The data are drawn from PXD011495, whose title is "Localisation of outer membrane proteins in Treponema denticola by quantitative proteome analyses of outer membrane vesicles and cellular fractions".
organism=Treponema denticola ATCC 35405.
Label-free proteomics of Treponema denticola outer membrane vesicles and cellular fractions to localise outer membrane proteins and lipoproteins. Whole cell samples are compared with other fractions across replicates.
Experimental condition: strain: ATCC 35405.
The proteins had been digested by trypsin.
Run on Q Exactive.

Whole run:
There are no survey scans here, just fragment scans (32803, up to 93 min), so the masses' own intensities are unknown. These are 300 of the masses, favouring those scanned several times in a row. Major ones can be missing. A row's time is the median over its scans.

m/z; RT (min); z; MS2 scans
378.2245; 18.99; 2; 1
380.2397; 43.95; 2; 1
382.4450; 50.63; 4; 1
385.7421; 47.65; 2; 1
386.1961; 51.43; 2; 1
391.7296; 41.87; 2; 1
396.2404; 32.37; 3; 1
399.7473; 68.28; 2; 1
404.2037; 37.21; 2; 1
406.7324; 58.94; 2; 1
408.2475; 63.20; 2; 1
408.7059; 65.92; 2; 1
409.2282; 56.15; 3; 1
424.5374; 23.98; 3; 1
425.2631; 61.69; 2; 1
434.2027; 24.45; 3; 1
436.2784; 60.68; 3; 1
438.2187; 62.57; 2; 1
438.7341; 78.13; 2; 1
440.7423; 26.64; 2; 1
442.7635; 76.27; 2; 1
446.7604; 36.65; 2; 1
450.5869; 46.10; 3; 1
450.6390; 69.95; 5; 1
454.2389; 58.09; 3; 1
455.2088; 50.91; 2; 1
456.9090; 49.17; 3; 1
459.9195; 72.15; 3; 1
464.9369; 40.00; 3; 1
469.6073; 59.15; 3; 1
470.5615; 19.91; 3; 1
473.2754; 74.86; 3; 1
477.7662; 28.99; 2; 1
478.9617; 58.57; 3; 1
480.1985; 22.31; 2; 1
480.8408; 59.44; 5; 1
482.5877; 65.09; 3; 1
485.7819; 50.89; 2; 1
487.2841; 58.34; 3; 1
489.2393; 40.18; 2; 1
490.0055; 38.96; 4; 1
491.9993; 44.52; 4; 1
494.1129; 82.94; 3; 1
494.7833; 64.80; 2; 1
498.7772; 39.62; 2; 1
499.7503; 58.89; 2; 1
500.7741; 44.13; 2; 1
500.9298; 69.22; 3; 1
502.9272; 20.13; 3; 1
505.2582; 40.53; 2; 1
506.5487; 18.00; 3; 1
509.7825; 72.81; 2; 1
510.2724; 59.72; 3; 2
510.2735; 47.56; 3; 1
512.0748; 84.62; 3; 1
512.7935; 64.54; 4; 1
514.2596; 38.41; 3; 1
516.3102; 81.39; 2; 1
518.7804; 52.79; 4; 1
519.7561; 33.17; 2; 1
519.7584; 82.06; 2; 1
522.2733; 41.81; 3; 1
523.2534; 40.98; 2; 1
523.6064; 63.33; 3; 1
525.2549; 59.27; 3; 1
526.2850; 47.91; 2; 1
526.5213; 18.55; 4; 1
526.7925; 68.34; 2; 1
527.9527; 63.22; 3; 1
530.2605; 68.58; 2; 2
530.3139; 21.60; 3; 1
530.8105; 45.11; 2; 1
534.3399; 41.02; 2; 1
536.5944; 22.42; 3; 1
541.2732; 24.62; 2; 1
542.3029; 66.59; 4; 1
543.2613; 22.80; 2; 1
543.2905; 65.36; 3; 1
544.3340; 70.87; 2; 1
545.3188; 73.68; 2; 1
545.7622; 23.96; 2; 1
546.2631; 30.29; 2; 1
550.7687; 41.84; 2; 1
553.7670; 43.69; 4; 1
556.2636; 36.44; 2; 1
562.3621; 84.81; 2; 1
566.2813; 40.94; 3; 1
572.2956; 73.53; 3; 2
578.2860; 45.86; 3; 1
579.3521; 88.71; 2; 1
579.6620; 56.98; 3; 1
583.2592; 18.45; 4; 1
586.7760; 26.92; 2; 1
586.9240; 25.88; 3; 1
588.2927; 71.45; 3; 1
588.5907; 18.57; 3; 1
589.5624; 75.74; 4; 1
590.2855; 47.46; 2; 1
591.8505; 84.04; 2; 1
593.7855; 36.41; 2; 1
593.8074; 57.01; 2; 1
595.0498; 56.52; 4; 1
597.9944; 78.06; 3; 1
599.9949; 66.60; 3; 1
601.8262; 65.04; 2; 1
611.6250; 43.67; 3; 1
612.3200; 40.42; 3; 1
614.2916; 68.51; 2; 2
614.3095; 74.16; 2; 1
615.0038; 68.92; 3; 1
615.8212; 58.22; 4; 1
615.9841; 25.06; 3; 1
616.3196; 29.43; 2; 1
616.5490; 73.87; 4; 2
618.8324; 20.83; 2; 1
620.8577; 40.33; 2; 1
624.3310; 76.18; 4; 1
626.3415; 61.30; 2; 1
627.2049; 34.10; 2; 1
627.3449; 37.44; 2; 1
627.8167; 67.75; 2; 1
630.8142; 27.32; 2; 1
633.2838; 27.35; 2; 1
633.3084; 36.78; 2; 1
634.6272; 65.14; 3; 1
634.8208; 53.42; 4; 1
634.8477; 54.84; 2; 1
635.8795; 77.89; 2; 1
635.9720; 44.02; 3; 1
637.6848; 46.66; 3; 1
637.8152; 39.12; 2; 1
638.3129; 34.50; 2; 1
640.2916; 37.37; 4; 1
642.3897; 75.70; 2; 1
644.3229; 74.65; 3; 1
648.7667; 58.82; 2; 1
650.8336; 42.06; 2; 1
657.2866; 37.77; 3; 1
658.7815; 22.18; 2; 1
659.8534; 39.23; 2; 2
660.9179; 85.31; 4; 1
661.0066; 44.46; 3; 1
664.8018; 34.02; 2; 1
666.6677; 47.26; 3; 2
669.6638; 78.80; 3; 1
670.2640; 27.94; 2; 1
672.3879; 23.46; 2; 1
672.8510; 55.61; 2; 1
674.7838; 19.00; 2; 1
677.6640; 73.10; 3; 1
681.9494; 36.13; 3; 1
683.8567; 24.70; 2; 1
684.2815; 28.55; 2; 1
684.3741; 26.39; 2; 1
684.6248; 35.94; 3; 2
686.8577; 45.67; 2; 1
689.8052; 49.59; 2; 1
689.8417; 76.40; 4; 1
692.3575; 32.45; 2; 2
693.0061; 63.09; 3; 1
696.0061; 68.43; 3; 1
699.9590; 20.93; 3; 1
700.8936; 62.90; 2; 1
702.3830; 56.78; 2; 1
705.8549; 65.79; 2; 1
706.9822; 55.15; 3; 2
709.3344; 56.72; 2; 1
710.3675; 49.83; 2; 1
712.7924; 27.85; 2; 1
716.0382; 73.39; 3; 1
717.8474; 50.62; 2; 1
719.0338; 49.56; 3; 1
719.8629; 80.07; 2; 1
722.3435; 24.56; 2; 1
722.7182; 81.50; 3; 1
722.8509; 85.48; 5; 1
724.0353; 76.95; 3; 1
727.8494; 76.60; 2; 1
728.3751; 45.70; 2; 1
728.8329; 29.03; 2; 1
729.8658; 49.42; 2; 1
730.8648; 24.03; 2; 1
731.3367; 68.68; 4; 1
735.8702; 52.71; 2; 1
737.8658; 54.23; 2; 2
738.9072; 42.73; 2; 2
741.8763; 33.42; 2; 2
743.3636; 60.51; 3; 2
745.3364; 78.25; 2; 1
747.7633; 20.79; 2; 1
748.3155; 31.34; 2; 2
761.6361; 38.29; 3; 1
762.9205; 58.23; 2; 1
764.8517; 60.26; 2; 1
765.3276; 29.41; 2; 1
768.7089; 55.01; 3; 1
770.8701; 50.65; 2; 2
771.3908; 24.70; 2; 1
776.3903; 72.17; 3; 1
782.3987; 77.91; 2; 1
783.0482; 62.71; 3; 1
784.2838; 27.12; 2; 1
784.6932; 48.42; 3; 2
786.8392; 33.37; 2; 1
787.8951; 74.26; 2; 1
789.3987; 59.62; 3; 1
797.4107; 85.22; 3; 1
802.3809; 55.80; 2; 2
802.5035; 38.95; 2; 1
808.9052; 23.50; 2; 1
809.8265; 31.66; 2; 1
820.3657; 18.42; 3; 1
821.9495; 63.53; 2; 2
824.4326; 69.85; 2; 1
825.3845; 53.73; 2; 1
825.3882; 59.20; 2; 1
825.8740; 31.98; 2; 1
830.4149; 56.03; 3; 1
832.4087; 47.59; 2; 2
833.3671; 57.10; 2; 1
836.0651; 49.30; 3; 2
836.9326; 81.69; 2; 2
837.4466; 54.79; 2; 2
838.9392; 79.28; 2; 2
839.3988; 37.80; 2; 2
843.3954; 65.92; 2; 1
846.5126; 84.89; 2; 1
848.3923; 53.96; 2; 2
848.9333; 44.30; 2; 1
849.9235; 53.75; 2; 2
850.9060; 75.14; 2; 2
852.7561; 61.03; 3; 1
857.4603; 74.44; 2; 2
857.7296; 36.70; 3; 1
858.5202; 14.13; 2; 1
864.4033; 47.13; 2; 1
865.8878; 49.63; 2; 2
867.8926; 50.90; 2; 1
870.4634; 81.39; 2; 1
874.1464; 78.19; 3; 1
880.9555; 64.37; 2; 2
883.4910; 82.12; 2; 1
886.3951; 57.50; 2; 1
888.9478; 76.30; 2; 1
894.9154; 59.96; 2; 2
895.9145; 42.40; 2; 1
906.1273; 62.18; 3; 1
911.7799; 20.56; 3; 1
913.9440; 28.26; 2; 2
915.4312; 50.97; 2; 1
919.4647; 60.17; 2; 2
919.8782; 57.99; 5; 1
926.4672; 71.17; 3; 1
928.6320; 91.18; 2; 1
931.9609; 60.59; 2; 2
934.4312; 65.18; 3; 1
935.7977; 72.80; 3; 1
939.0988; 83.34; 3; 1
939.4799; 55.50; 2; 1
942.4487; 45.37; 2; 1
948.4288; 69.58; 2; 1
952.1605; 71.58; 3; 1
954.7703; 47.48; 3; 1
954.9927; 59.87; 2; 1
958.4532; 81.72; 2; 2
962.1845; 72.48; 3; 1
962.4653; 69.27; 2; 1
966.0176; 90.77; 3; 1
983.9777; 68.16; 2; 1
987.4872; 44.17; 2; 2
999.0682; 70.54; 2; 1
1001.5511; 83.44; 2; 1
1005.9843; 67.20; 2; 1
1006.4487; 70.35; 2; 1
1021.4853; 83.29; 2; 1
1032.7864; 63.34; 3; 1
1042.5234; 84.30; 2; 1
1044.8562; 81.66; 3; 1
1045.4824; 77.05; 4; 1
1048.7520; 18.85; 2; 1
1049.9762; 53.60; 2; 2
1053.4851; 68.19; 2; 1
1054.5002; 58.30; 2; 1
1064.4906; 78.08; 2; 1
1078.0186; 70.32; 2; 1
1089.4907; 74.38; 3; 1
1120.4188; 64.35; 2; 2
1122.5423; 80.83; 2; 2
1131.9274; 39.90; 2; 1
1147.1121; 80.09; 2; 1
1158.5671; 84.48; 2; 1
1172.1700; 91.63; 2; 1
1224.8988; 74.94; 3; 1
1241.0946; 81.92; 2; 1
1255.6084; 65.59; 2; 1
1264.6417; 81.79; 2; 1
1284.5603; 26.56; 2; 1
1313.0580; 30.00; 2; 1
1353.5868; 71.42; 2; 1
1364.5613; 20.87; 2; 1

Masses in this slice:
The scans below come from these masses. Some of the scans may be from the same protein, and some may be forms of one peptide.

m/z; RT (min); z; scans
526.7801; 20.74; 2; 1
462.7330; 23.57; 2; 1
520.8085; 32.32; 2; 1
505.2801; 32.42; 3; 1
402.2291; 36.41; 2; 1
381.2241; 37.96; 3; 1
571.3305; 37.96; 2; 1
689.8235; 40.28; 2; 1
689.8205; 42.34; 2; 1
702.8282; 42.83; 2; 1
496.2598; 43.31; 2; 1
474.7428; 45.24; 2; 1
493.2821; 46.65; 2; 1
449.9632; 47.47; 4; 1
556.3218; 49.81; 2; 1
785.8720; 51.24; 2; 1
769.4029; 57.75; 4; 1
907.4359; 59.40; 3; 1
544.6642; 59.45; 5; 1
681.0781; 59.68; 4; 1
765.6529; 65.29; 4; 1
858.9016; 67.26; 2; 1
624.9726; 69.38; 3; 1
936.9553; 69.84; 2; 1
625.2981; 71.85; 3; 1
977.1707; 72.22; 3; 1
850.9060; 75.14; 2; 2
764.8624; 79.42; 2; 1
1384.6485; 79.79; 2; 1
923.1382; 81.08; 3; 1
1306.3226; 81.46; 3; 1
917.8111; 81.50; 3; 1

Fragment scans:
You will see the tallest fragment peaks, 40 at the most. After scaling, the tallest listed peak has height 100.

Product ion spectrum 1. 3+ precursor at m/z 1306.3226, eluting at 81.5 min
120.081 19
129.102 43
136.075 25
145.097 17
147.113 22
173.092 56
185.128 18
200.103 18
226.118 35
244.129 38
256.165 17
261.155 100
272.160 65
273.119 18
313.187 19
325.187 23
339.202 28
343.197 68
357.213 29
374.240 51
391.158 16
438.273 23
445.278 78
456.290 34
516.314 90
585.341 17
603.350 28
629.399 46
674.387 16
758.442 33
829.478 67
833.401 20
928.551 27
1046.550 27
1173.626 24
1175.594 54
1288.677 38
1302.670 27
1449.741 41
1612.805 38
Fragment matches:
- y_1, 147.113
- y_2, 261.155
- y_3, 374.240
- y_4, 445.278
- y_5, 516.314
- y_6, 629.399
- y_7, 758.442
- y_8, 829.478
- y_9, 928.551
- y_11, 1173.626
- y_12, 1302.670
- y_13, 1449.741
- y_14, 1612.805
- b_2, 173.092
- b_3, 272.160
- b_4, 343.197
- b_6, 603.350
- b_7, 674.387
- b_10, 1046.550
- b_11, 1175.594
- b_12, 1288.677
- y_1-H2O, 129.102
- y_2-NH3, 244.129
- y_3-NH3, 357.213
- b_4-H2O, 325.187
- b_5-H2O, 438.273
- b_6-H2O, 585.341
- a_2, 145.097
- int. AL, 185.128
- int. QA, 200.103
- int. IAA, 256.165
- int. GNT, 273.119
- int. QAL, 313.187
- int. FEN, 391.158
- F immonium, 120.081
- Y immonium, 136.075
Top hit: TAVALFADKEEIGSVGNTGMQALYFENMVAEIAALNK isolated at M+1
How sure: 95%
Source protein: M18 family aminopeptidase (TDE_2589, Q73K28)

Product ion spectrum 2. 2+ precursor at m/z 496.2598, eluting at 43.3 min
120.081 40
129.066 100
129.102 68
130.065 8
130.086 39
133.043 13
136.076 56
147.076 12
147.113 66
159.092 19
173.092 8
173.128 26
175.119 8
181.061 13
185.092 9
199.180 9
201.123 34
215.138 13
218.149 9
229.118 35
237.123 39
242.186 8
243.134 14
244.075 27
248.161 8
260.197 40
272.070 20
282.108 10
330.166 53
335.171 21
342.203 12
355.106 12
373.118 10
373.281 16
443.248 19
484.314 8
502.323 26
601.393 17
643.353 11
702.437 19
Fragment matches:
- y_1, 147.113
- y_2, 260.197
- y_3, 373.281
- y_4, 502.323
- y_5, 601.393
- y_6, 702.437
- y_1-H2O, 129.102
- y_1-NH3, 130.086
- y_2-H2O, 242.186
- y_4-H2O, 484.314
- b_2-H2O, 272.070
- b_3-H2O, 373.118
- int. TVE, 330.166
- int. VEI, 342.203
- int. TVEI, 443.248
- C(cam) immonium, 133.043
Top hit: EC(cam)TVEIIK
How sure: 99%
Source protein: M18 family aminopeptidase (TDE_2589, Q73K28)

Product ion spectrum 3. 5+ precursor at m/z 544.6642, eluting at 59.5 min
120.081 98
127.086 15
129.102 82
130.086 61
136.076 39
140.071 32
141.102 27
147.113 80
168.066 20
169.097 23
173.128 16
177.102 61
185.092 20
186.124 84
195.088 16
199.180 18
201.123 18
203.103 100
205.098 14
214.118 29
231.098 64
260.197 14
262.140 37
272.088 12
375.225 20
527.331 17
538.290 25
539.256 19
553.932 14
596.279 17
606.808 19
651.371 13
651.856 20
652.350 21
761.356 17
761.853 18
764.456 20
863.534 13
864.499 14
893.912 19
Fragment matches:
- y_1, 147.113
- y_2, 260.197
- y_10 2+, 606.808
- y_13 2+, 761.356
- y_16 2+, 893.912
- y_16 3+, 596.279
- b_2, 214.118
- y_1-H2O, 129.102
- y_1-NH3, 130.086
- a_2, 186.124
- F immonium, 120.081
- Y immonium, 136.076
- y_13 2+ M+1, 761.853
Top hit: NVGFDSSLIAGHGHDDRVC(cam)AYTSLK
How sure: 90%
Source protein: M18 family aminopeptidase (TDE_2589, Q73K28)
Probable second peptide in the scan: TEVSTNHVLIYLDK/3 at m/z 544.63, with b_2 231.098, y_2 262.140, y_3 375.225, y_4 538.290, y_5 651.371, y_6 764.456

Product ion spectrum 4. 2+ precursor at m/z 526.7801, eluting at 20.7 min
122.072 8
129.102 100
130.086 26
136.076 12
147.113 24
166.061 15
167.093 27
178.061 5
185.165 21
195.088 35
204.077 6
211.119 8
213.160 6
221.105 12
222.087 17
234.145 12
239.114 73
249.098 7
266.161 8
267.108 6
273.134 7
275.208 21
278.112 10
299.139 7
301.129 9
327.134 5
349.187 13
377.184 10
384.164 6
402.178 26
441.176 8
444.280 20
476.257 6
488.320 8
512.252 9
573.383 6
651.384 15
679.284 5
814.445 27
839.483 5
Fragment matches:
- y_1, 147.113
- y_2, 275.208
- y_5, 488.320
- y_6, 651.384
- y_7, 814.445
- y_8 2+, 476.257
- b_2, 239.114
- b_3, 402.178
- b_6, 679.284
- y_1-H2O, 129.102
- y_1-NH3, 130.086
- b_2-H2O, 221.105
- b_3-H2O, 384.164
- a_2, 211.119
- int. HY-CO, 273.134
- int. YGG, 278.112
- int. YY-CO, 299.139
- int. HY, 301.129
- int. YY, 327.134
- int. YGGV, 377.184
- int. YYGG, 441.176
- Y immonium, 136.076
Top hit: THYYGGVKK
How sure: 99%
Source protein: M18 family aminopeptidase (TDE_2589, Q73K28)

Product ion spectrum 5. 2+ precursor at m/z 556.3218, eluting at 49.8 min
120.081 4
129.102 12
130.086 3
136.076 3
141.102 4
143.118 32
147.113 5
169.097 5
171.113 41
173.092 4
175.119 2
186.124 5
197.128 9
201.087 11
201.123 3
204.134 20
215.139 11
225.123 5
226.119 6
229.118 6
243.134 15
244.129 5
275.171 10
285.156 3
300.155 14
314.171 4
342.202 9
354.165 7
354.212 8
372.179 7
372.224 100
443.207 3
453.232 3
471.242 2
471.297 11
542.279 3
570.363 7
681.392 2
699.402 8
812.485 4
Fragment matches:
- y_1, 147.113
- y_2, 204.134
- y_3, 275.171
- y_4, 372.224
- y_5, 471.297
- y_6, 570.363
- y_7, 699.402
- y_8, 812.485
- b_2, 171.113
- b_3, 300.155
- b_5, 542.279
- y_1-H2O, 129.102
- y_1-NH3, 130.086
- y_2-H2O, 186.124
- y_4-H2O, 354.212
- y_7-H2O, 681.392
- a_2, 143.118
- int. PA-CO, 141.102
- int. PA, 169.097
- int. AE-CO, 173.092
- int. VP, 197.128
- int. AE, 201.087
- int. EV-CO, 201.123
- int. EL-CO, 215.139
- int. EL-H2O, 225.123
- int. PAG, 226.119
- int. EV, 229.118
- int. EL, 243.134
- int. AEL, 314.171
- int. LEV, 342.202
- int. ELE-H2O, 354.165
- int. ELE, 372.179
- int. ELEV, 471.242
Top hit: VAELEVVPAGK
How sure: 99%
Source protein: M18 family aminopeptidase (TDE_2589, Q73K28)

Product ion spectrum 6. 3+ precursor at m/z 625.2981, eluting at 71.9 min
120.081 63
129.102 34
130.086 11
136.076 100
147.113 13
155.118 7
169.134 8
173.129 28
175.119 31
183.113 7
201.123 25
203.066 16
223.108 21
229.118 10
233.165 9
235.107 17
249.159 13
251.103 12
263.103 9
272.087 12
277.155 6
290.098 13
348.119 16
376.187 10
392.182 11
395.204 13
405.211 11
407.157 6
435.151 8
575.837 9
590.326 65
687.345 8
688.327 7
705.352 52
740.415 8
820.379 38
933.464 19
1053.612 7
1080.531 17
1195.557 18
Fragment matches:
- y_1, 175.119
- y_3, 405.211
- y_5, 590.326
- y_6, 705.352
- y_7, 820.379
- y_8, 933.464
- y_9, 1080.531
- y_10, 1195.557
- b_2, 201.123
- y_6-H2O, 687.345
- y_6-NH3, 688.327
- b_2-H2O, 183.113
- a_2, 173.129
- int. SD, 203.066
- int. SY-CO, 223.108
- int. LD, 229.118
- int. DF-CO, 235.107
- int. YL-CO, 249.159
- int. SY, 251.103
- int. DF, 263.103
- int. SDS-H2O, 272.087
- int. YL, 277.155
- int. SDS, 290.098
- int. LDF, 376.187
- int. YLD, 392.182
- F immonium, 120.081
- Y immonium, 136.076
Top hit: LSDSYLDFLDN(deam)GKTER
How sure: 99%
Source protein: M18 family aminopeptidase (TDE_2589, Q73K28)

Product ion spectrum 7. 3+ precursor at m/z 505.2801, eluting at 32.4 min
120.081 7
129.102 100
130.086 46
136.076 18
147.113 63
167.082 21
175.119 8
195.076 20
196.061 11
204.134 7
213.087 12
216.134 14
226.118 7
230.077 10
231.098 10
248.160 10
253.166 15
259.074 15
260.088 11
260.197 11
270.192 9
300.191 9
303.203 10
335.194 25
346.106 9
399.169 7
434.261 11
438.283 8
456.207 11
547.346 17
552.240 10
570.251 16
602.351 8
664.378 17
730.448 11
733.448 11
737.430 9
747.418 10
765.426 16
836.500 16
Fragment matches:
- y_1, 147.113
- y_2, 260.197
- y_5, 602.351
- y_6, 730.448
- y_1-H2O, 129.102
- y_1-NH3, 130.086
- b_4-H2O, 456.207
- b_5-H2O, 570.251
- a_2, 231.098
Top hit: EESKNPVKDNILK
How sure: 90%
Source protein: M18 family aminopeptidase (TDE_2589, Q73K28)

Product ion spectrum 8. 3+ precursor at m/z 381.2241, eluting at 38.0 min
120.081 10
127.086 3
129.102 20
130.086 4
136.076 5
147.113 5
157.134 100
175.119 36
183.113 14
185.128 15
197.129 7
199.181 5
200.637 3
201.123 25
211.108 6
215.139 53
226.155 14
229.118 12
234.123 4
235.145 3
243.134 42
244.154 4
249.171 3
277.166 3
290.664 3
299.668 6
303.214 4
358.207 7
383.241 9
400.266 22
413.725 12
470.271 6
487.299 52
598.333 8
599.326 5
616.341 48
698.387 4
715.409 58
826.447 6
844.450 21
Fragment matches:
- y_1, 175.119
- y_2, 303.214
- y_3, 400.266
- y_3 2+, 200.637
- y_4, 487.299
- y_4 2+, 244.154
- y_5, 616.341
- y_6, 715.409
- y_6 2+, 358.207
- y_7, 844.450
- b_2, 185.128
- y_3-NH3, 383.241
- y_4-NH3, 470.271
- y_4-H2O 2+, 235.145
- y_5-H2O, 598.333
- y_5-H2O 2+, 299.668
- y_6-NH3, 698.387
- y_7-H2O, 826.447
- y_7-H2O 2+, 413.725
- a_2, 157.134
- int. EV-CO, 201.123
- int. EV-H2O, 211.108
- int. LE-CO, 215.139
- int. PK, 226.155
- int. EV, 229.118
- int. LE, 243.134
Top hit: AILEVESPKR
How sure: 99%
Source protein: M18 family aminopeptidase (TDE_2589, Q73K28)

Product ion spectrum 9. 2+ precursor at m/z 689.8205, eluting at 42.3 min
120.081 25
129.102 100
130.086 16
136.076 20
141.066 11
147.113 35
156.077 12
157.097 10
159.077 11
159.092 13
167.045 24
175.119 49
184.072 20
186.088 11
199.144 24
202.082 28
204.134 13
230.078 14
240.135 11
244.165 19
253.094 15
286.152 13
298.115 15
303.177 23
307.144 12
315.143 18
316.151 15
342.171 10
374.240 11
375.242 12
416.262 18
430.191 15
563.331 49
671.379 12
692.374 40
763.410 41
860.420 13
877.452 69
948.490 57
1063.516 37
Fragment matches:
- y_1, 175.119
- y_2, 303.177
- y_3, 416.262
- y_4, 563.331
- y_5, 692.374
- y_6, 763.410
- y_7, 877.452
- y_8, 948.490
- y_9, 1063.516
- b_3, 202.082
- y_2-NH3, 286.152
- y_7-NH3, 860.420
- b_3-H2O, 184.072
- b_4-H2O, 298.115
- int. AN, 186.088
- int. ND, 230.078
- F immonium, 120.081
Top hit: GGSNDANAEFLQR
How sure: 99%
Source protein: M18 family aminopeptidase (TDE_2589, Q73K28)

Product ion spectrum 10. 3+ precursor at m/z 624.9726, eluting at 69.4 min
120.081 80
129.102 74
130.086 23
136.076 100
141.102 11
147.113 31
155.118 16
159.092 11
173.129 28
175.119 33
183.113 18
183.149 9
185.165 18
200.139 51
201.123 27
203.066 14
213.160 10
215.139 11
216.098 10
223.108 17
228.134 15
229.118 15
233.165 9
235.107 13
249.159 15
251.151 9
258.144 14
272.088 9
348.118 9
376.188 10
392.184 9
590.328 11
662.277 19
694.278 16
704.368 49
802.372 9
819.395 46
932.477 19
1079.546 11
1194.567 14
Against scan 6, this peptide measures about 0.98 Da lighter. Recurring here: scan 6's b_2, y_1 and y_5. Shifted by that mass: that scan's y_6 to 704.368, y_7 to 819.395, y_8 to 932.477, y_9 to 1079.546, y_10 to 1194.567.
Fragment matches:
- y_1, 175.119
- y_5, 590.328
- y_6, 704.368
- y_7, 819.395
- y_8, 932.477
- y_9, 1079.546
- y_10, 1194.567
- b_2, 201.123
- y_7-NH3, 802.372
- b_2-H2O, 183.113
- a_2, 173.129
- int. SD, 203.066
- int. LD, 229.118
- int. LDF, 376.188
- int. YLD, 392.184
- F immonium, 120.081
- Y immonium, 136.076
Top hit: LSDSYLDFLDNGKTER
How sure: 99%
Source protein: M18 family aminopeptidase (TDE_2589, Q73K28)

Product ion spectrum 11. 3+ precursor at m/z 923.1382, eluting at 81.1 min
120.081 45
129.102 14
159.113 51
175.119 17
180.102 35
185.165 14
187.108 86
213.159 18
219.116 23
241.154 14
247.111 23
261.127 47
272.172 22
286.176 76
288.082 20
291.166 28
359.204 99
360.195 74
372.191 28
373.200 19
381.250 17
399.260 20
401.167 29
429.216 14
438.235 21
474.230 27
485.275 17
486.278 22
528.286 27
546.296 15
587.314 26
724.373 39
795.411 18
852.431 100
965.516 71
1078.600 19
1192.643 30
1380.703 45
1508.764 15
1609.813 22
Fragment matches:
- y_1, 175.119
- y_2, 272.172
- y_3, 359.204
- y_4, 474.230
- y_5, 587.314
- y_6, 724.373
- y_7, 795.411
- y_8, 852.431
- y_9, 965.516
- y_10, 1078.600
- y_11, 1192.643
- y_13, 1380.703
- y_14, 1508.764
- y_15, 1609.813
- b_2, 187.108
- b_3, 286.176
- b_4, 399.260
- b_5, 546.296
- b_4-H2O, 381.250
- b_5-H2O, 528.286
- a_2, 159.113
- int. VL-CO, 185.165
- int. VL, 213.159
- int. M(ox)V-CO, 219.116
- int. M(ox)V, 247.111
- int. LM(ox), 261.127
- int. GDD, 288.082
- int. VLM(ox), 360.195
- int. LGDD, 401.167
Top hit: SVVLM(ox)VLGDDITQGMNIIGAHIDSPR
How sure: 99%
Source protein: M18 family aminopeptidase (TDE_2589, Q73K28)

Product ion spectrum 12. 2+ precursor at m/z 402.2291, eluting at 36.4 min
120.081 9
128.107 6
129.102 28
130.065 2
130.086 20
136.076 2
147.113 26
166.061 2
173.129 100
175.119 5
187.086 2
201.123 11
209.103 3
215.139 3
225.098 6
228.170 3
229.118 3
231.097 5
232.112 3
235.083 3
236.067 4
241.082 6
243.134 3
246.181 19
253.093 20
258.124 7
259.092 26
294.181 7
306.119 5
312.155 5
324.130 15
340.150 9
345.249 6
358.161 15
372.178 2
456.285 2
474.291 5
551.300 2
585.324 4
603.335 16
Fragment matches:
- y_1, 147.113
- y_2, 246.181
- y_3, 345.249
- y_4, 474.291
- y_5, 603.335
- b_2, 201.123
- y_1-H2O, 129.102
- y_1-NH3, 130.086
- y_2-H2O, 228.170
- y_4-H2O, 456.285
- y_5-H2O, 585.324
- b_3-H2O, 312.155
- a_2, 173.129
- int. LE-CO, 215.139
- int. EV, 229.118
- int. EE-CO, 231.097
- int. EE-H2O, 241.082
- int. LE, 243.134
- int. EE, 259.092
- int. EEV-H2O, 340.150
- int. EEV, 358.161
- int. LEE, 372.178
Top hit: SLEEVVK
How sure: 99%
Source protein: M18 family aminopeptidase (TDE_2589, Q73K28)

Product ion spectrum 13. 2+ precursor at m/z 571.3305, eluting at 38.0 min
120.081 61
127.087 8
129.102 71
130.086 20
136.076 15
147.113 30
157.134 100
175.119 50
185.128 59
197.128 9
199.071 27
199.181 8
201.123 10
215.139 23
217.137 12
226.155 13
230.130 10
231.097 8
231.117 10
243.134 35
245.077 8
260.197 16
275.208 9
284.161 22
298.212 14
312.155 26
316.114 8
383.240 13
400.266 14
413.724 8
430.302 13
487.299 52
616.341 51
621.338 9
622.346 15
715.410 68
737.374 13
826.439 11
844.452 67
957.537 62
The same neutral mass as scan 8, in a different charge state and at about the same time. Recurring here: that scan's b_2, y_1, y_3, y_4, y_5, y_6 and y_7.
Fragment matches:
- y_1, 175.119
- y_3, 400.266
- y_4, 487.299
- y_5, 616.341
- y_6, 715.410
- y_7, 844.452
- y_8, 957.537
- b_2, 185.128
- b_3, 298.212
- y_3-NH3, 383.240
- y_7-H2O, 826.439
- y_7-H2O 2+, 413.724
- a_2, 157.134
- int. LE-CO, 215.139
- int. PK, 226.155
- int. LE, 243.134
Top hit: AILEVESPKR
How sure: 99%
Source protein: M18 family aminopeptidase (TDE_2589, Q73K28)

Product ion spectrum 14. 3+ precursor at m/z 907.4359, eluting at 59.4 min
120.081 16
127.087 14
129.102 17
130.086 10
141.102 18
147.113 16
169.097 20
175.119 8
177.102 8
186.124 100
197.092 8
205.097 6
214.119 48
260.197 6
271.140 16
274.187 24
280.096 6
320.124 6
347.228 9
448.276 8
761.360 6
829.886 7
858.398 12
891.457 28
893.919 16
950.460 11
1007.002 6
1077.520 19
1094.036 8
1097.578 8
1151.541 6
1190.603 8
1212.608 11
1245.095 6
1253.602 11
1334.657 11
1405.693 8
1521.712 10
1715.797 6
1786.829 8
Fragment matches:
- y_1, 147.113
- y_2, 260.197
- y_3, 347.228
- y_4, 448.276
- y_9, 1097.578
- y_10, 1212.608
- y_13, 1521.712
- y_13 2+, 761.360
- y_14 2+, 829.886
- y_15, 1715.797
- y_15 2+, 858.398
- y_16, 1786.829
- y_16 2+, 893.919
- y_17 2+, 950.460
- y_18 2+, 1007.002
- y_20 2+, 1094.036
- y_21 2+, 1151.541
- y_23 2+, 1253.602
- b_2, 214.119
- b_3, 271.140
- y_1-H2O, 129.102
- y_1-NH3, 130.086
- b_2-NH3, 197.092
- a_2, 186.124
- int. GF-CO, 177.102
- int. GF, 205.097
- int. GFD, 320.124
- F immonium, 120.081
Top hit: NVGFDSSLIAGHGHDDRVC(cam)AYTSLK isolated at M+1
How sure: 99%
Source protein: M18 family aminopeptidase (TDE_2589, Q73K28)

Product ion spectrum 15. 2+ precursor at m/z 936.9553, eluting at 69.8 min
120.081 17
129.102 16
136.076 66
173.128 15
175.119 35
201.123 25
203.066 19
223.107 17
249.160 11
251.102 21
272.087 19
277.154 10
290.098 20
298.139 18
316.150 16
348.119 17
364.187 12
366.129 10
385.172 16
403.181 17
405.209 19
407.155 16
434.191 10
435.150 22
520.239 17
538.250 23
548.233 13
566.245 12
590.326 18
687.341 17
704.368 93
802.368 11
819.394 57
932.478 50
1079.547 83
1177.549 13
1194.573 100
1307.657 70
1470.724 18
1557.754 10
Same neutral mass as scan 10, at another charge and at about the same time. The peaks in common include scan 10's b_2, y_1, y_5, y_6, y_7, y_8, y_9 and y_10.
Fragment matches:
- y_1, 175.119
- y_3, 405.209
- y_5, 590.326
- y_6, 704.368
- y_7, 819.394
- y_8, 932.478
- y_9, 1079.547
- y_10, 1194.573
- y_11, 1307.657
- y_12, 1470.724
- y_13, 1557.754
- b_2, 201.123
- b_3, 316.150
- b_4, 403.181
- b_5, 566.245
- y_6-NH3, 687.341
- y_7-NH3, 802.368
- y_10-NH3, 1177.549
- b_3-H2O, 298.139
- b_4-H2O, 385.172
- b_5-H2O, 548.233
- a_2, 173.128
- a_5, 538.250
- int. SD, 203.066
- int. SY-CO, 223.107
- int. YL-CO, 249.160
- int. SY, 251.102
- int. SDS-H2O, 272.087
- int. YL, 277.154
- int. SDS, 290.098
- int. DSY-H2O, 348.119
- int. SYL, 364.187
- int. DSY, 366.129
- F immonium, 120.081
- Y immonium, 136.076
Top hit: LSDSYLDFLDNGKTER
How sure: 99%
Source protein: M18 family aminopeptidase (TDE_2589, Q73K28)

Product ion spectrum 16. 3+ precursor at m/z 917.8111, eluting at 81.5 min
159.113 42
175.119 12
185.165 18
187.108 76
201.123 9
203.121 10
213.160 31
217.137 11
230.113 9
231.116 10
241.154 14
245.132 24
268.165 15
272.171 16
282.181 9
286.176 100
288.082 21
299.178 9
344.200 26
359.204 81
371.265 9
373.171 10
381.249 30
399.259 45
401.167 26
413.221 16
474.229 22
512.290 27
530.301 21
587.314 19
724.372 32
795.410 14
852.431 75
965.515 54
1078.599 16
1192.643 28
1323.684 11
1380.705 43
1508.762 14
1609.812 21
Relative to scan 11, the neutral mass is about 15.98 Da lighter. Recurring here: that scan's y_7, y_8, y_9, y_10, y_11, y_13, y_14 and y_15.
Fragment matches:
- y_1, 175.119
- y_2, 272.171
- y_3, 359.204
- y_4, 474.229
- y_5, 587.314
- y_6, 724.372
- y_7, 795.410
- y_8, 852.431
- y_9, 965.515
- y_10, 1078.599
- y_11, 1192.643
- y_12, 1323.684
- y_13, 1380.705
- y_14, 1508.762
- y_15, 1609.812
- b_2, 187.108
- b_3, 286.176
- b_4, 399.259
- b_5, 530.301
- b_3-H2O, 268.165
- b_4-H2O, 381.249
- b_5-H2O, 512.290
- a_2, 159.113
- a_4, 371.265
- int. VL-CO, 185.165
- int. MV-CO, 203.121
- int. VL, 213.160
- int. LM-CO, 217.137
- int. TQ, 230.113
- int. MV, 231.116
- int. LM, 245.132
- int. GDD, 288.082
- int. VLM, 344.200
- int. LGDD, 401.167
Top hit: SVVLMVLGDDITQGMNIIGAHIDSPR
How sure: 99%
Source protein: M18 family aminopeptidase (TDE_2589, Q73K28)

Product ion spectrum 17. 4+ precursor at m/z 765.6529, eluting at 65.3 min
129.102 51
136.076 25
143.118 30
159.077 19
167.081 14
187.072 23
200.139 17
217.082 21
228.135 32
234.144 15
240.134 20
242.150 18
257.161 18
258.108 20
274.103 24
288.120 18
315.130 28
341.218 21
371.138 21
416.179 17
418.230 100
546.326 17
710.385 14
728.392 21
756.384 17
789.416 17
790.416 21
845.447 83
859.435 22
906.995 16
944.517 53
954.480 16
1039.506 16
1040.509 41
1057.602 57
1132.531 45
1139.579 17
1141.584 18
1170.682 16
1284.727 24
Fragment matches:
- y_2, 234.144
- y_4, 418.230
- y_5, 546.326
- y_8, 845.447
- y_9, 944.517
- y_10, 1057.602
- y_11, 1170.682
- y_12, 1284.727
- y_17 2+, 906.995
- b_2, 257.161
- b_6, 728.392
- b_7, 859.435
- b_10, 1132.531
- y_1-H2O, 129.102
- b_2-NH3, 240.134
- b_6-H2O, 710.385
- int. TG, 159.077
- int. EG, 187.072
- int. LN-CO, 200.139
- int. SE, 217.082
- int. LN, 228.135
- int. QL, 242.150
- int. QE, 258.108
- int. SEG, 274.103
- int. TGE, 288.120
- int. GEQ, 315.130
- int. LNI, 341.218
- int. TGEQ, 416.179
Top hit: KQLQETMSEGITGEQLNILVGNQKPSSK isolated at M+2
How sure: 90%
Source protein: M18 family aminopeptidase (TDE_2589, Q73K28)

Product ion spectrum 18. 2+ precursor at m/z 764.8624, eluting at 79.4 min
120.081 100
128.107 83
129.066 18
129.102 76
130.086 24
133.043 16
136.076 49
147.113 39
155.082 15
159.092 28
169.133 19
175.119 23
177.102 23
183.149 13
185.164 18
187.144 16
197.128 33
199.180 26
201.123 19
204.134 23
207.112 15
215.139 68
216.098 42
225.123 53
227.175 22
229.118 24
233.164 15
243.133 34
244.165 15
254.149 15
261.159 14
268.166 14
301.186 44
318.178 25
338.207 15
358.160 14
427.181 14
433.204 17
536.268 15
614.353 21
Fragment matches:
- y_1, 147.113
- y_2, 204.134
- y_3, 318.178
- y_4, 433.204
- b_2, 243.133
- b_3, 358.160
- y_1-H2O, 129.102
- y_1-NH3, 130.086
- b_2-H2O, 225.123
- b_4-H2O, 427.181
- a_1, 128.107
- a_2, 215.139
- int. LD-CO, 201.123
- int. LD, 229.118
- int. FL-CO, 233.164
- int. FL, 261.159
- F immonium, 120.081
- Y immonium, 136.076
Top hit: (ac)-LSDSYLDFLDNGK
How sure: 90%
Source protein: M18 family aminopeptidase (TDE_2589, Q73K28)

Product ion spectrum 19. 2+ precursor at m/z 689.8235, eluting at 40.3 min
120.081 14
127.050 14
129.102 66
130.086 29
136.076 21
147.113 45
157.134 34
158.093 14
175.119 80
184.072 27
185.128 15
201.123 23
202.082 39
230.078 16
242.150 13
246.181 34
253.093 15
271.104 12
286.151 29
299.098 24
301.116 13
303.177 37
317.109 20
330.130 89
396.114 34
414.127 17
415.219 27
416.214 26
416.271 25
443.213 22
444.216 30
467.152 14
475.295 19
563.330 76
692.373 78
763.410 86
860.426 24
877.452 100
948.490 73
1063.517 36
Same precursor as scan 9, but 2 min earlier. The peaks in common include scan 9's y_1, y_2, y_4, y_5, y_6, y_7, y_8 and y_9.
Fragment matches:
- y_1, 175.119
- y_2, 303.177
- y_4, 563.330
- y_5, 692.373
- y_6, 763.410
- y_7, 877.452
- y_8, 948.490
- y_9, 1063.517
- b_3, 202.082
- y_1-NH3, 158.093
- y_2-NH3, 286.151
- y_7-NH3, 860.426
- b_3-H2O, 184.072
- b_4-NH3, 299.098
- b_5-NH3, 414.127
- int. ND, 230.078
- int. LQ, 242.150
- int. NDA, 301.116
- int. SND, 317.109
- F immonium, 120.081
Top hit: GGSNDANAEFLQR
How sure: 99%
Source protein: M18 family aminopeptidase (TDE_2589, Q73K28)

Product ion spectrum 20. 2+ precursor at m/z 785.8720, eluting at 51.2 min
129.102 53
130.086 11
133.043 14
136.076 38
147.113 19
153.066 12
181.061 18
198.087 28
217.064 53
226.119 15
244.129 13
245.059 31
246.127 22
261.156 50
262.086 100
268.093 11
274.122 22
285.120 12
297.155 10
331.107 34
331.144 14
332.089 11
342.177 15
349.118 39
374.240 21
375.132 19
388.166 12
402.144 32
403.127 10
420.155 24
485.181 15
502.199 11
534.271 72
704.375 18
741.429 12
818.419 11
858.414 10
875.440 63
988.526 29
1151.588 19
Fragment matches:
- y_1, 147.113
- y_2, 261.156
- y_3, 374.240
- y_4, 534.271
- y_6, 704.375
- y_7, 818.419
- y_8, 875.440
- y_9, 988.526
- y_10, 1151.588
- b_2, 262.086
- b_3, 349.118
- b_4, 420.155
- y_1-H2O, 129.102
- y_1-NH3, 130.086
- y_2-NH3, 244.129
- y_8-NH3, 858.414
- b_2-CH4SO, 198.087
- b_2-NH3, 245.059
- b_3-CH4SO, 285.120
- b_3-H2O, 331.107
- b_3-NH3, 332.089
- b_4-H2O, 402.144
- b_4-NH3, 403.127
- int. IC(cam)-CO, 246.127
- int. IC(cam), 274.122
- int. GIC(cam), 331.144
- int. IGNG, 342.177
- int. C(cam)IN, 388.166
- C(cam) immonium, 133.043
- Y immonium, 136.076
Top hit: M(ox)NSAYIGNGIC(cam)INK
How sure: 99%
Source protein: M18 family aminopeptidase (TDE_2589, Q73K28)

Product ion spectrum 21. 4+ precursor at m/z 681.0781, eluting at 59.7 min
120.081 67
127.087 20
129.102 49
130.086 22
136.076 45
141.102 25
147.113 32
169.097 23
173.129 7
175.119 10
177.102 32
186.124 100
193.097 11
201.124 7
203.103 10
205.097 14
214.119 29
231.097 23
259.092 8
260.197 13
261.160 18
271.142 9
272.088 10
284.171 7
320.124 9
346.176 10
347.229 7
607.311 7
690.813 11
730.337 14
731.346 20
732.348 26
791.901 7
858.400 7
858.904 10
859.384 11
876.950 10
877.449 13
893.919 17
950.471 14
Fragment matches:
- y_1, 147.113
- y_2, 260.197
- y_3, 347.229
- y_15 2+, 858.400
- y_16 2+, 893.919
- b_2, 214.119
- b_3, 271.142
- y_1-H2O, 129.102
- y_1-NH3, 130.086
- a_2, 186.124
- int. SL-CO, 173.129
- int. GF-CO, 177.102
- int. SL, 201.124
- int. GF, 205.097
- int. GFD, 320.124
- F immonium, 120.081
- Y immonium, 136.076
- y_15 2+ M+1, 858.904
Top hit: NVGFDSSLIAGHGHDDRVC(cam)AYTSLK isolated at M+2
How sure: 90%
Source protein: M18 family aminopeptidase (TDE_2589, Q73K28)

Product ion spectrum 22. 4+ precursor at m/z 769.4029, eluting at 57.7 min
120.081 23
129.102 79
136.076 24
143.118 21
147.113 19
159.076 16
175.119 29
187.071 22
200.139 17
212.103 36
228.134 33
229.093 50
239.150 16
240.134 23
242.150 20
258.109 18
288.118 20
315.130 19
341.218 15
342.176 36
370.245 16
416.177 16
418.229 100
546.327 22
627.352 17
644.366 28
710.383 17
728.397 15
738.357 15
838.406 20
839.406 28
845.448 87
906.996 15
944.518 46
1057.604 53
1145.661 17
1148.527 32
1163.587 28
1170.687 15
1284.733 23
Fragment matches:
- y_1, 147.113
- y_4, 418.229
- y_5, 546.327
- y_8, 845.448
- y_9, 944.518
- y_10, 1057.604
- y_11, 1170.687
- y_12, 1284.733
- y_17 2+, 906.996
- b_3, 370.245
- b_5, 627.352
- b_6, 728.397
- b_10, 1148.527
- y_1-H2O, 129.102
- b_2-H2O, 239.150
- b_2-NH3, 240.134
- b_2-H2O 2+, 120.081
- b_6-H2O, 710.383
- int. TG, 159.076
- int. EG, 187.071
- int. LN-CO, 200.139
- int. LN, 228.134
- int. QL, 242.150
- int. QE, 258.109
- int. TGE, 288.118
- int. GEQ, 315.130
- int. LNI, 341.218
- int. TGEQ, 416.177
Top hit: KQLQETM(ox)SEGITGEQLNILVGNQKPSSK isolated at M+1
How sure: 90%
Source protein: M18 family aminopeptidase (TDE_2589, Q73K28)

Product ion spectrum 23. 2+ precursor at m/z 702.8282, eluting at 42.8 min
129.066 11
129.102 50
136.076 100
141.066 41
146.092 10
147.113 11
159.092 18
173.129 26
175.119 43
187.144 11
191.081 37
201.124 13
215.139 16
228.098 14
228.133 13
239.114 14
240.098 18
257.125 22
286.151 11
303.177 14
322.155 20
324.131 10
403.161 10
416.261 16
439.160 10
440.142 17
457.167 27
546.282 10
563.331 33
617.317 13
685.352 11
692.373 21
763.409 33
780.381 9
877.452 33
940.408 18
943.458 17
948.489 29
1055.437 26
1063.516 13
Relative to scan 19, this peptide measures about 26.01 Da heavier. The peaks in common include scan 19's y_1, y_2, y_4, y_5, y_6, y_7, y_8 and y_9. Moved by the same mass: scan 19's b_3 to 228.098.
Fragment matches:
- y_1, 175.119
- y_2, 303.177
- y_3, 416.261
- y_4, 563.331
- y_5, 692.373
- y_6, 763.409
- y_7, 877.452
- y_8, 948.489
- y_9, 1063.516
- b_2, 141.066
- b_3, 228.098
- b_5, 457.167
- y_2-NH3, 286.151
- b_4-H2O, 324.131
- b_5-H2O, 439.160
- b_5-NH3, 440.142
- int. ANA, 257.125
Top hit: (+26)-GGSNDANAEFLQR
How sure: 85%
Source protein: M18 family aminopeptidase (TDE_2589, Q73K28)

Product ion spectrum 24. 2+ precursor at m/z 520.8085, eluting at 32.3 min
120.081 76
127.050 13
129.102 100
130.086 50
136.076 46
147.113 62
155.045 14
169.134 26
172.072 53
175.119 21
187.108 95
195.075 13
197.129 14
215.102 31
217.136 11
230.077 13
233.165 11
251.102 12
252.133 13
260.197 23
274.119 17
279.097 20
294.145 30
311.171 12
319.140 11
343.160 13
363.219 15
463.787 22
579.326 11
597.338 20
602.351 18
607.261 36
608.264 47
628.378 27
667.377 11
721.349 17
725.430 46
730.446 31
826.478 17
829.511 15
Relative to scan 7, the neutral mass is about 473.22 Da lighter. Recurring here: scan 7's y_1, y_2, y_5 and y_6.
Fragment matches:
- y_1, 147.113
- y_2, 260.197
- y_5, 602.351
- y_6, 730.446
- y_7, 829.511
- y_8 2+, 463.787
- b_3, 311.171
- y_1-H2O, 129.102
- y_1-NH3, 130.086
- b_2-NH3, 195.075
- b_3-NH3, 294.145
- int. DNI, 343.160
- int. PVKDNI, 667.377
Top hit: NPVKDNILK
How sure: 99%
Source protein: M18 family aminopeptidase (TDE_2589, Q73K28)

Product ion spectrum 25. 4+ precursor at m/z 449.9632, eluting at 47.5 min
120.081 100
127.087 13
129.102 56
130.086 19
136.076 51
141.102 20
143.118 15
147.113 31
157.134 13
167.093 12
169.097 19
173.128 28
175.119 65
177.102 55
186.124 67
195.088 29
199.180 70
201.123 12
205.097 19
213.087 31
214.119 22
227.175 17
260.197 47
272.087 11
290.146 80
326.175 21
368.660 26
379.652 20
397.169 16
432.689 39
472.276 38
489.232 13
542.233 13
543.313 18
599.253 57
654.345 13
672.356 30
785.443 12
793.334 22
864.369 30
Fragment matches:
- y_1, 175.119
- y_2, 290.146
- y_4, 542.233
- y_5, 599.253
- y_6 2+, 368.660
- y_7, 793.334
- y_7 2+, 397.169
- y_8, 864.369
- y_8 2+, 432.689
- y_9 2+, 489.232
- b_2, 214.119
- a_2, 186.124
- int. GH-CO, 167.093
- int. SL-CO, 173.128
- int. GF-CO, 177.102
- int. GH, 195.088
- int. LI-CO, 199.180
- int. SL, 201.123
- int. GF, 205.097
- int. LI, 227.175
- F immonium, 120.081
Top hit: NVGFDSSLIAGHGHDDR
How sure: 99%
Source protein: M18 family aminopeptidase (TDE_2589, Q73K28)

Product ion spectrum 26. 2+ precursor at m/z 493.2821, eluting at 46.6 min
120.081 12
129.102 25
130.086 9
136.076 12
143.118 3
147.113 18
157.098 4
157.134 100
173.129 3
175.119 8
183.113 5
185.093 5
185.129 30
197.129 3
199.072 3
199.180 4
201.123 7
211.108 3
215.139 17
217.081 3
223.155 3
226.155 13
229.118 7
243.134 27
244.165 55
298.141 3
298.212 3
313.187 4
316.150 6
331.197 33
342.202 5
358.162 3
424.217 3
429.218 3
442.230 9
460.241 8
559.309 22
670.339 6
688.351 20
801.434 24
Relative to scan 13, this peptide measures about 156.10 Da lighter. Recurring here: scan 13's b_2 and b_3. Moved by the same mass: that scan's y_3 to 244.165 (y_2 here), y_4 to 331.197 (y_3 here), y_5 to 460.241 (y_4 here), y_6 to 559.309 (y_5 here), y_7 to 688.351 (y_6 here).
Fragment matches:
- y_1, 147.113
- y_2, 244.165
- y_3, 331.197
- y_4, 460.241
- y_5, 559.309
- y_6, 688.351
- y_7, 801.434
- b_2, 185.129
- b_3, 298.212
- y_1-H2O, 129.102
- y_1-NH3, 130.086
- y_2-H2O, 226.155
- y_3-H2O, 313.187
- y_4-H2O, 442.230
- y_6-H2O, 670.339
- a_2, 157.134
- int. SP-CO, 157.098
- int. SP, 185.093
- int. ES-H2O, 199.072
- int. EV-CO, 201.123
- int. EV-H2O, 211.108
- int. LE-CO, 215.139
- int. ES, 217.081
- int. EV, 229.118
- int. LE, 243.134
- int. VES-H2O, 298.141
- int. VES, 316.150
- int. LEV, 342.202
- int. EVE, 358.162
Top hit: AILEVESPK
How sure: 99%
Source protein: M18 family aminopeptidase (TDE_2589, Q73K28)

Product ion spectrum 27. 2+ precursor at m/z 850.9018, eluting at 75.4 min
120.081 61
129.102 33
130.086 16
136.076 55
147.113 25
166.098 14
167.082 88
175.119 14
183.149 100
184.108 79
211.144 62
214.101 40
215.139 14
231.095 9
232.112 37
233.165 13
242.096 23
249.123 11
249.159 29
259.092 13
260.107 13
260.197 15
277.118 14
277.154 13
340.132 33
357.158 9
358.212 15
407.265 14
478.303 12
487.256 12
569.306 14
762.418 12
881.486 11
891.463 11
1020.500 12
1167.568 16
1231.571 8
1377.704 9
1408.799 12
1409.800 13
Fragment matches:
- y_1, 147.113
- y_2, 260.197
- y_3, 407.265
- y_4, 478.303
- y_10, 1231.571
- b_2, 260.107
- b_3, 357.158
- y_1-H2O, 129.102
- y_1-NH3, 130.086
- y_7-CH4SO, 762.418
- y_8-CH4SO, 891.463
- y_9-CH4SO, 1020.500
- y_10-CH4SO, 1167.568
- y_12-CH4SO, 1377.704
- b_2-H2O, 242.096
- b_3-NH3, 340.132
- a_2, 232.112
- int. PLF, 358.212
- int. PLFE, 487.256
- F immonium, 120.081
Top hit: QMPLFEESNM(ox)AFLK
How sure: 99%
Source protein: M18 family aminopeptidase (TDE_2589, Q73K28)

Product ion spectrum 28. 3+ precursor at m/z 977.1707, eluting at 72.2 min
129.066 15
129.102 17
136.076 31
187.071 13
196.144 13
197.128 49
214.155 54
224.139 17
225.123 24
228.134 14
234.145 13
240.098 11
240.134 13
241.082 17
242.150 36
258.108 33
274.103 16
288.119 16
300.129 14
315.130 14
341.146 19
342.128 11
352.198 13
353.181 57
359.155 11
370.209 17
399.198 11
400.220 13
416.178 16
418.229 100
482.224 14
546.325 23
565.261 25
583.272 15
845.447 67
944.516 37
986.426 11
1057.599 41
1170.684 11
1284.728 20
Fragment matches:
- y_2, 234.145
- y_4, 418.229
- y_5, 546.325
- y_8, 845.447
- y_9, 944.516
- y_10, 1057.599
- y_11, 1170.684
- y_12, 1284.728
- b_2, 242.150
- b_3, 370.209
- y_1-H2O, 129.102
- y_4-H2O, 400.220
- b_2-H2O, 224.139
- b_2-NH3, 225.123
- b_3-H2O, 352.198
- b_3-NH3, 353.181
- b_4-NH3, 482.224
- b_5-NH3, 583.272
- b_9-H2O, 986.426
- a_2, 214.155
- int. EG, 187.071
- int. LN, 228.134
- int. QE-H2O, 240.098
- int. QE, 258.108
- int. SEG, 274.103
- int. TGE, 288.119
- int. GNQ, 300.129
- int. GEQ, 315.130
- int. QET-H2O, 341.146
- int. QET, 359.155
- int. VGNQ, 399.198
- int. TGEQ, 416.178
Top hit: QLQETMSEGITGEQLNILVGNQKPSSK
How sure: 90%
Source protein: M18 family aminopeptidase (TDE_2589, Q73K28)

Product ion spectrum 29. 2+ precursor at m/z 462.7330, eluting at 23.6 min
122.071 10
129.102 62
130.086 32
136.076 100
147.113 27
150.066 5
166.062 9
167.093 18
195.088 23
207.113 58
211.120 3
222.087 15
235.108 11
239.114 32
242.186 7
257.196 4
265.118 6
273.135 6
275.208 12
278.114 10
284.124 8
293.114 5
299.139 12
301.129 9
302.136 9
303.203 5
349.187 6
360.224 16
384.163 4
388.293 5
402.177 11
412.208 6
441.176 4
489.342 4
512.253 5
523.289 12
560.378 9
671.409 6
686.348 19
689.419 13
Against scan 4, the neutral mass is about 128.09 Da lighter. Shared peaks include scan 4's b_2, b_3 and y_1. Moved by the same mass, divided by the ion's charge: that scan's y_5 to 360.224 (y_4 here), y_6 to 523.289 (y_5 here), y_7 to 686.348 (y_6 here), y_8 2+ to 412.208 (y_7 2+ here).
Fragment matches:
- y_1, 147.113
- y_3, 303.203
- y_4, 360.224
- y_5, 523.289
- y_6, 686.348
- y_7 2+, 412.208
- b_2, 239.114
- b_3, 402.177
- y_1-H2O, 129.102
- y_1-NH3, 130.086
- b_3-H2O, 384.163
- a_2, 211.120
- int. HY-CO, 273.135
- int. YGG, 278.114
- int. HY, 301.129
- int. YYGG, 441.176
- Y immonium, 136.076
Top hit: THYYGGVK
How sure: 99%
Source protein: M18 family aminopeptidase (TDE_2589, Q73K28)
Probable second peptide in the scan: AYEATLKK/2 at m/z 462.26, with b_2 235.108, y_2 275.208, y_3 388.293, y_4 489.342, y_5 560.378, y_6 689.419

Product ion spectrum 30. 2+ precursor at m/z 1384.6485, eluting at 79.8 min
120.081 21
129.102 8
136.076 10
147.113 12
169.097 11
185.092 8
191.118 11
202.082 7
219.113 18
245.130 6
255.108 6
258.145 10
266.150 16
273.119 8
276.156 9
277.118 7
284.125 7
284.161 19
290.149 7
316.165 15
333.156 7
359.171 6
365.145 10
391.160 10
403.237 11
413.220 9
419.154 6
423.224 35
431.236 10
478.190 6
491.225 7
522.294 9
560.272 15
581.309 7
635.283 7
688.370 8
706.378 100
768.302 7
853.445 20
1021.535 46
Fragment matches:
- y_1, 147.113
- y_2, 276.156
- y_3, 423.224
- y_4, 522.294
- y_6, 706.378
- y_7, 853.445
- y_9, 1021.535
- b_2, 219.113
- b_3, 290.149
- b_5, 491.225
- y_1-H2O, 129.102
- y_2-H2O, 258.145
- y_6-H2O, 688.370
- b_7-NH3, 768.302
- a_2, 191.118
- int. PA, 169.097
- int. PS, 185.092
- int. NS, 202.082
- int. ML, 245.130
- int. ANS-H2O, 255.108
- int. PSV-H2O, 266.150
- int. ANS, 273.119
- int. FE, 277.118
- int. DPA, 284.125
- int. PSV, 284.161
- int. PAF, 316.165
- int. FAN, 333.156
- int. NSY, 365.145
- int. AGFD, 391.160
- int. PAFP, 413.220
- int. PSVFE, 560.272
- F immonium, 120.081
- Y immonium, 136.076
Top hit: AFANSYMLSADVSAGFDPAFPSVFEK
How sure: 90%
Source protein: M18 family aminopeptidase (TDE_2589, Q73K28)

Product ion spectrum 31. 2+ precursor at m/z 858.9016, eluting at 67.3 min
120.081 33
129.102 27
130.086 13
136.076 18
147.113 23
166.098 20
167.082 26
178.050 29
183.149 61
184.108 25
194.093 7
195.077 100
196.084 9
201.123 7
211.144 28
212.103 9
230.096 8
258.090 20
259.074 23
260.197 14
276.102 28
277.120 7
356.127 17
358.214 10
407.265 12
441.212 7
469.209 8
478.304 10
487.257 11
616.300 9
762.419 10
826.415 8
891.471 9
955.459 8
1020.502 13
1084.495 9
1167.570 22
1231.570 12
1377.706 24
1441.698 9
Compared with scan 27, this peptide measures about 16.00 Da heavier. Recurring here: scan 27's y_1, y_2, y_3, y_4 and y_10. Moved by the same mass: scan 27's b_2 to 276.102.
Fragment matches:
- y_1, 147.113
- y_2, 260.197
- y_3, 407.265
- y_4, 478.304
- y_7, 826.415
- y_8, 955.459
- y_9, 1084.495
- y_10, 1231.570
- y_12, 1441.698
- b_2, 276.102
- y_1-H2O, 129.102
- y_1-NH3, 130.086
- y_7-CH4SO, 762.419
- y_9-CH4SO, 1020.502
- y_10-CH4SO, 1167.570
- y_12-CH4SO, 1377.706
- b_2-CH4SO, 212.103
- b_2-H2O, 258.090
- b_2-NH3, 259.074
- b_3-NH3, 356.127
- b_4-NH3, 469.209
- int. PLF, 358.214
- int. PLFE, 487.257
- int. PLFEE, 616.300
- F immonium, 120.081
Top hit: QM(ox)PLFEESNM(ox)AFLK
How sure: 99%
Source protein: M18 family aminopeptidase (TDE_2589, Q73K28)

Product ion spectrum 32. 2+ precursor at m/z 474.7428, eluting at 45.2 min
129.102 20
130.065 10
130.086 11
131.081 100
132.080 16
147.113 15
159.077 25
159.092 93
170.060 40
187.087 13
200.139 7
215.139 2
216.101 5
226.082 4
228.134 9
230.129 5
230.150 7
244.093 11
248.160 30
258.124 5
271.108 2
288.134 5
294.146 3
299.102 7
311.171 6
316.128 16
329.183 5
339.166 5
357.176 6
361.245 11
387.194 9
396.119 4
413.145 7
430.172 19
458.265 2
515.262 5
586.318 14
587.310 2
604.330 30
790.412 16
Fragment matches:
- y_1, 147.113
- y_2, 248.160
- y_3, 361.245
- y_5, 604.330
- y_6, 790.412
- b_2, 159.077
- y_1-H2O, 129.102
- y_1-NH3, 130.086
- y_2-H2O, 230.150
- y_4-NH3, 458.265
- y_5-H2O, 586.318
- y_5-NH3, 587.310
- y_6-NH3 2+, 387.194
- a_2, 131.081
- int. NL-CO, 200.139
- int. LT, 215.139
- int. EN-H2O, 226.082
- int. NL, 228.134
- int. AW-CO, 230.129
- int. EN, 244.093
- int. AW, 258.124
- int. WE-CO, 288.134
- int. NLT-H2O, 311.171
- int. WE, 316.128
- int. NLT, 329.183
- int. ENL-H2O, 339.166
- int. ENL, 357.176
- int. WEN, 430.172
- W immonium, 159.092
Top hit: SAWENLTK
How sure: 90%
Source protein: M18 family aminopeptidase (TDE_2589, Q73K28)

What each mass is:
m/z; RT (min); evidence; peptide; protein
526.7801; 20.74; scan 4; THYYGGVKK; M18 family aminopeptidase (Q73K28)
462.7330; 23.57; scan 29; THYYGGVK; M18 family aminopeptidase (Q73K28)
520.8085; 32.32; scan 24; NPVKDNILK; M18 family aminopeptidase (Q73K28)
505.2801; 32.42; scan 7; EESKNPVKDNILK; M18 family aminopeptidase (Q73K28)
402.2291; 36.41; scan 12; SLEEVVK; M18 family aminopeptidase (Q73K28)
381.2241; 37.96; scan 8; AILEVESPKR; M18 family aminopeptidase (Q73K28)
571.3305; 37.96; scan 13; AILEVESPKR; M18 family aminopeptidase (Q73K28)
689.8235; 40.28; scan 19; GGSNDANAEFLQR; M18 family aminopeptidase (Q73K28)
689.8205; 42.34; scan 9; GGSNDANAEFLQR; M18 family aminopeptidase (Q73K28)
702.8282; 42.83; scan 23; (+26)-GGSNDANAEFLQR; M18 family aminopeptidase (Q73K28)
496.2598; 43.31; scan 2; EC(cam)TVEIIK; M18 family aminopeptidase (Q73K28)
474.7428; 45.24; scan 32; SAWENLTK; M18 family aminopeptidase (Q73K28)
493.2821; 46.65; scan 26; AILEVESPK; M18 family aminopeptidase (Q73K28)
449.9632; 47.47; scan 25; NVGFDSSLIAGHGHDDR; M18 family aminopeptidase (Q73K28)
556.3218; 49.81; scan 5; VAELEVVPAGK; M18 family aminopeptidase (Q73K28)
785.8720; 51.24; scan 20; M(ox)NSAYIGNGIC(cam)INK; M18 family aminopeptidase (Q73K28)
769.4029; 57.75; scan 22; KQLQETM(ox)SEGITGEQLNILVGNQKPSSK isolated at M+1; M18 family aminopeptidase (Q73K28)
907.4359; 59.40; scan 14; NVGFDSSLIAGHGHDDRVC(cam)AYTSLK isolated at M+1; M18 family aminopeptidase (Q73K28)
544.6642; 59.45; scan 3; NVGFDSSLIAGHGHDDRVC(cam)AYTSLK; M18 family aminopeptidase (Q73K28)
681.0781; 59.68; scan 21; NVGFDSSLIAGHGHDDRVC(cam)AYTSLK isolated at M+2; M18 family aminopeptidase (Q73K28)
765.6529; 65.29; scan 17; KQLQETMSEGITGEQLNILVGNQKPSSK isolated at M+2; M18 family aminopeptidase (Q73K28)
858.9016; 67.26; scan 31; QM(ox)PLFEESNM(ox)AFLK; M18 family aminopeptidase (Q73K28)
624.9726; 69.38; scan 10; LSDSYLDFLDNGKTER; M18 family aminopeptidase (Q73K28)
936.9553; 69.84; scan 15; LSDSYLDFLDNGKTER; M18 family aminopeptidase (Q73K28)
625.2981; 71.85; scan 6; LSDSYLDFLDN(deam)GKTER; M18 family aminopeptidase (Q73K28)
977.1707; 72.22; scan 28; QLQETMSEGITGEQLNILVGNQKPSSK; M18 family aminopeptidase (Q73K28)
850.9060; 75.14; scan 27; QMPLFEESNM(ox)AFLK; M18 family aminopeptidase (Q73K28)
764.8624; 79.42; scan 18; (ac)-LSDSYLDFLDNGK; M18 family aminopeptidase (Q73K28)
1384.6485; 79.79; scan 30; AFANSYMLSADVSAGFDPAFPSVFEK; M18 family aminopeptidase (Q73K28)
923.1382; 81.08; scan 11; SVVLM(ox)VLGDDITQGMNIIGAHIDSPR; M18 family aminopeptidase (Q73K28)
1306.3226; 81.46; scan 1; TAVALFADKEEIGSVGNTGMQALYFENMVAEIAALNK isolated at M+1; M18 family aminopeptidase (Q73K28)
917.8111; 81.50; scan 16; SVVLMVLGDDITQGMNIIGAHIDSPR; M18 family aminopeptidase (Q73K28)

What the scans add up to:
- Scans 1, 2, 3, 4, 5, 6, 7, 8, 9, 10, 11, 12, 13, 14, 15, 16, 17, 18, 19, 20, 21, 22, 23, 24, 25, 26, 27, 28, 29, 30, 31 and 32: 22 peptides of M18 family aminopeptidase (TDE_2589, Q73K28). These scans cover residues 9-16, 25-48, 57-63, 81-106, 111-133, 180-207, 215-227, 242-252, 255-326, 336-375 and 383-395 of its 468 residues.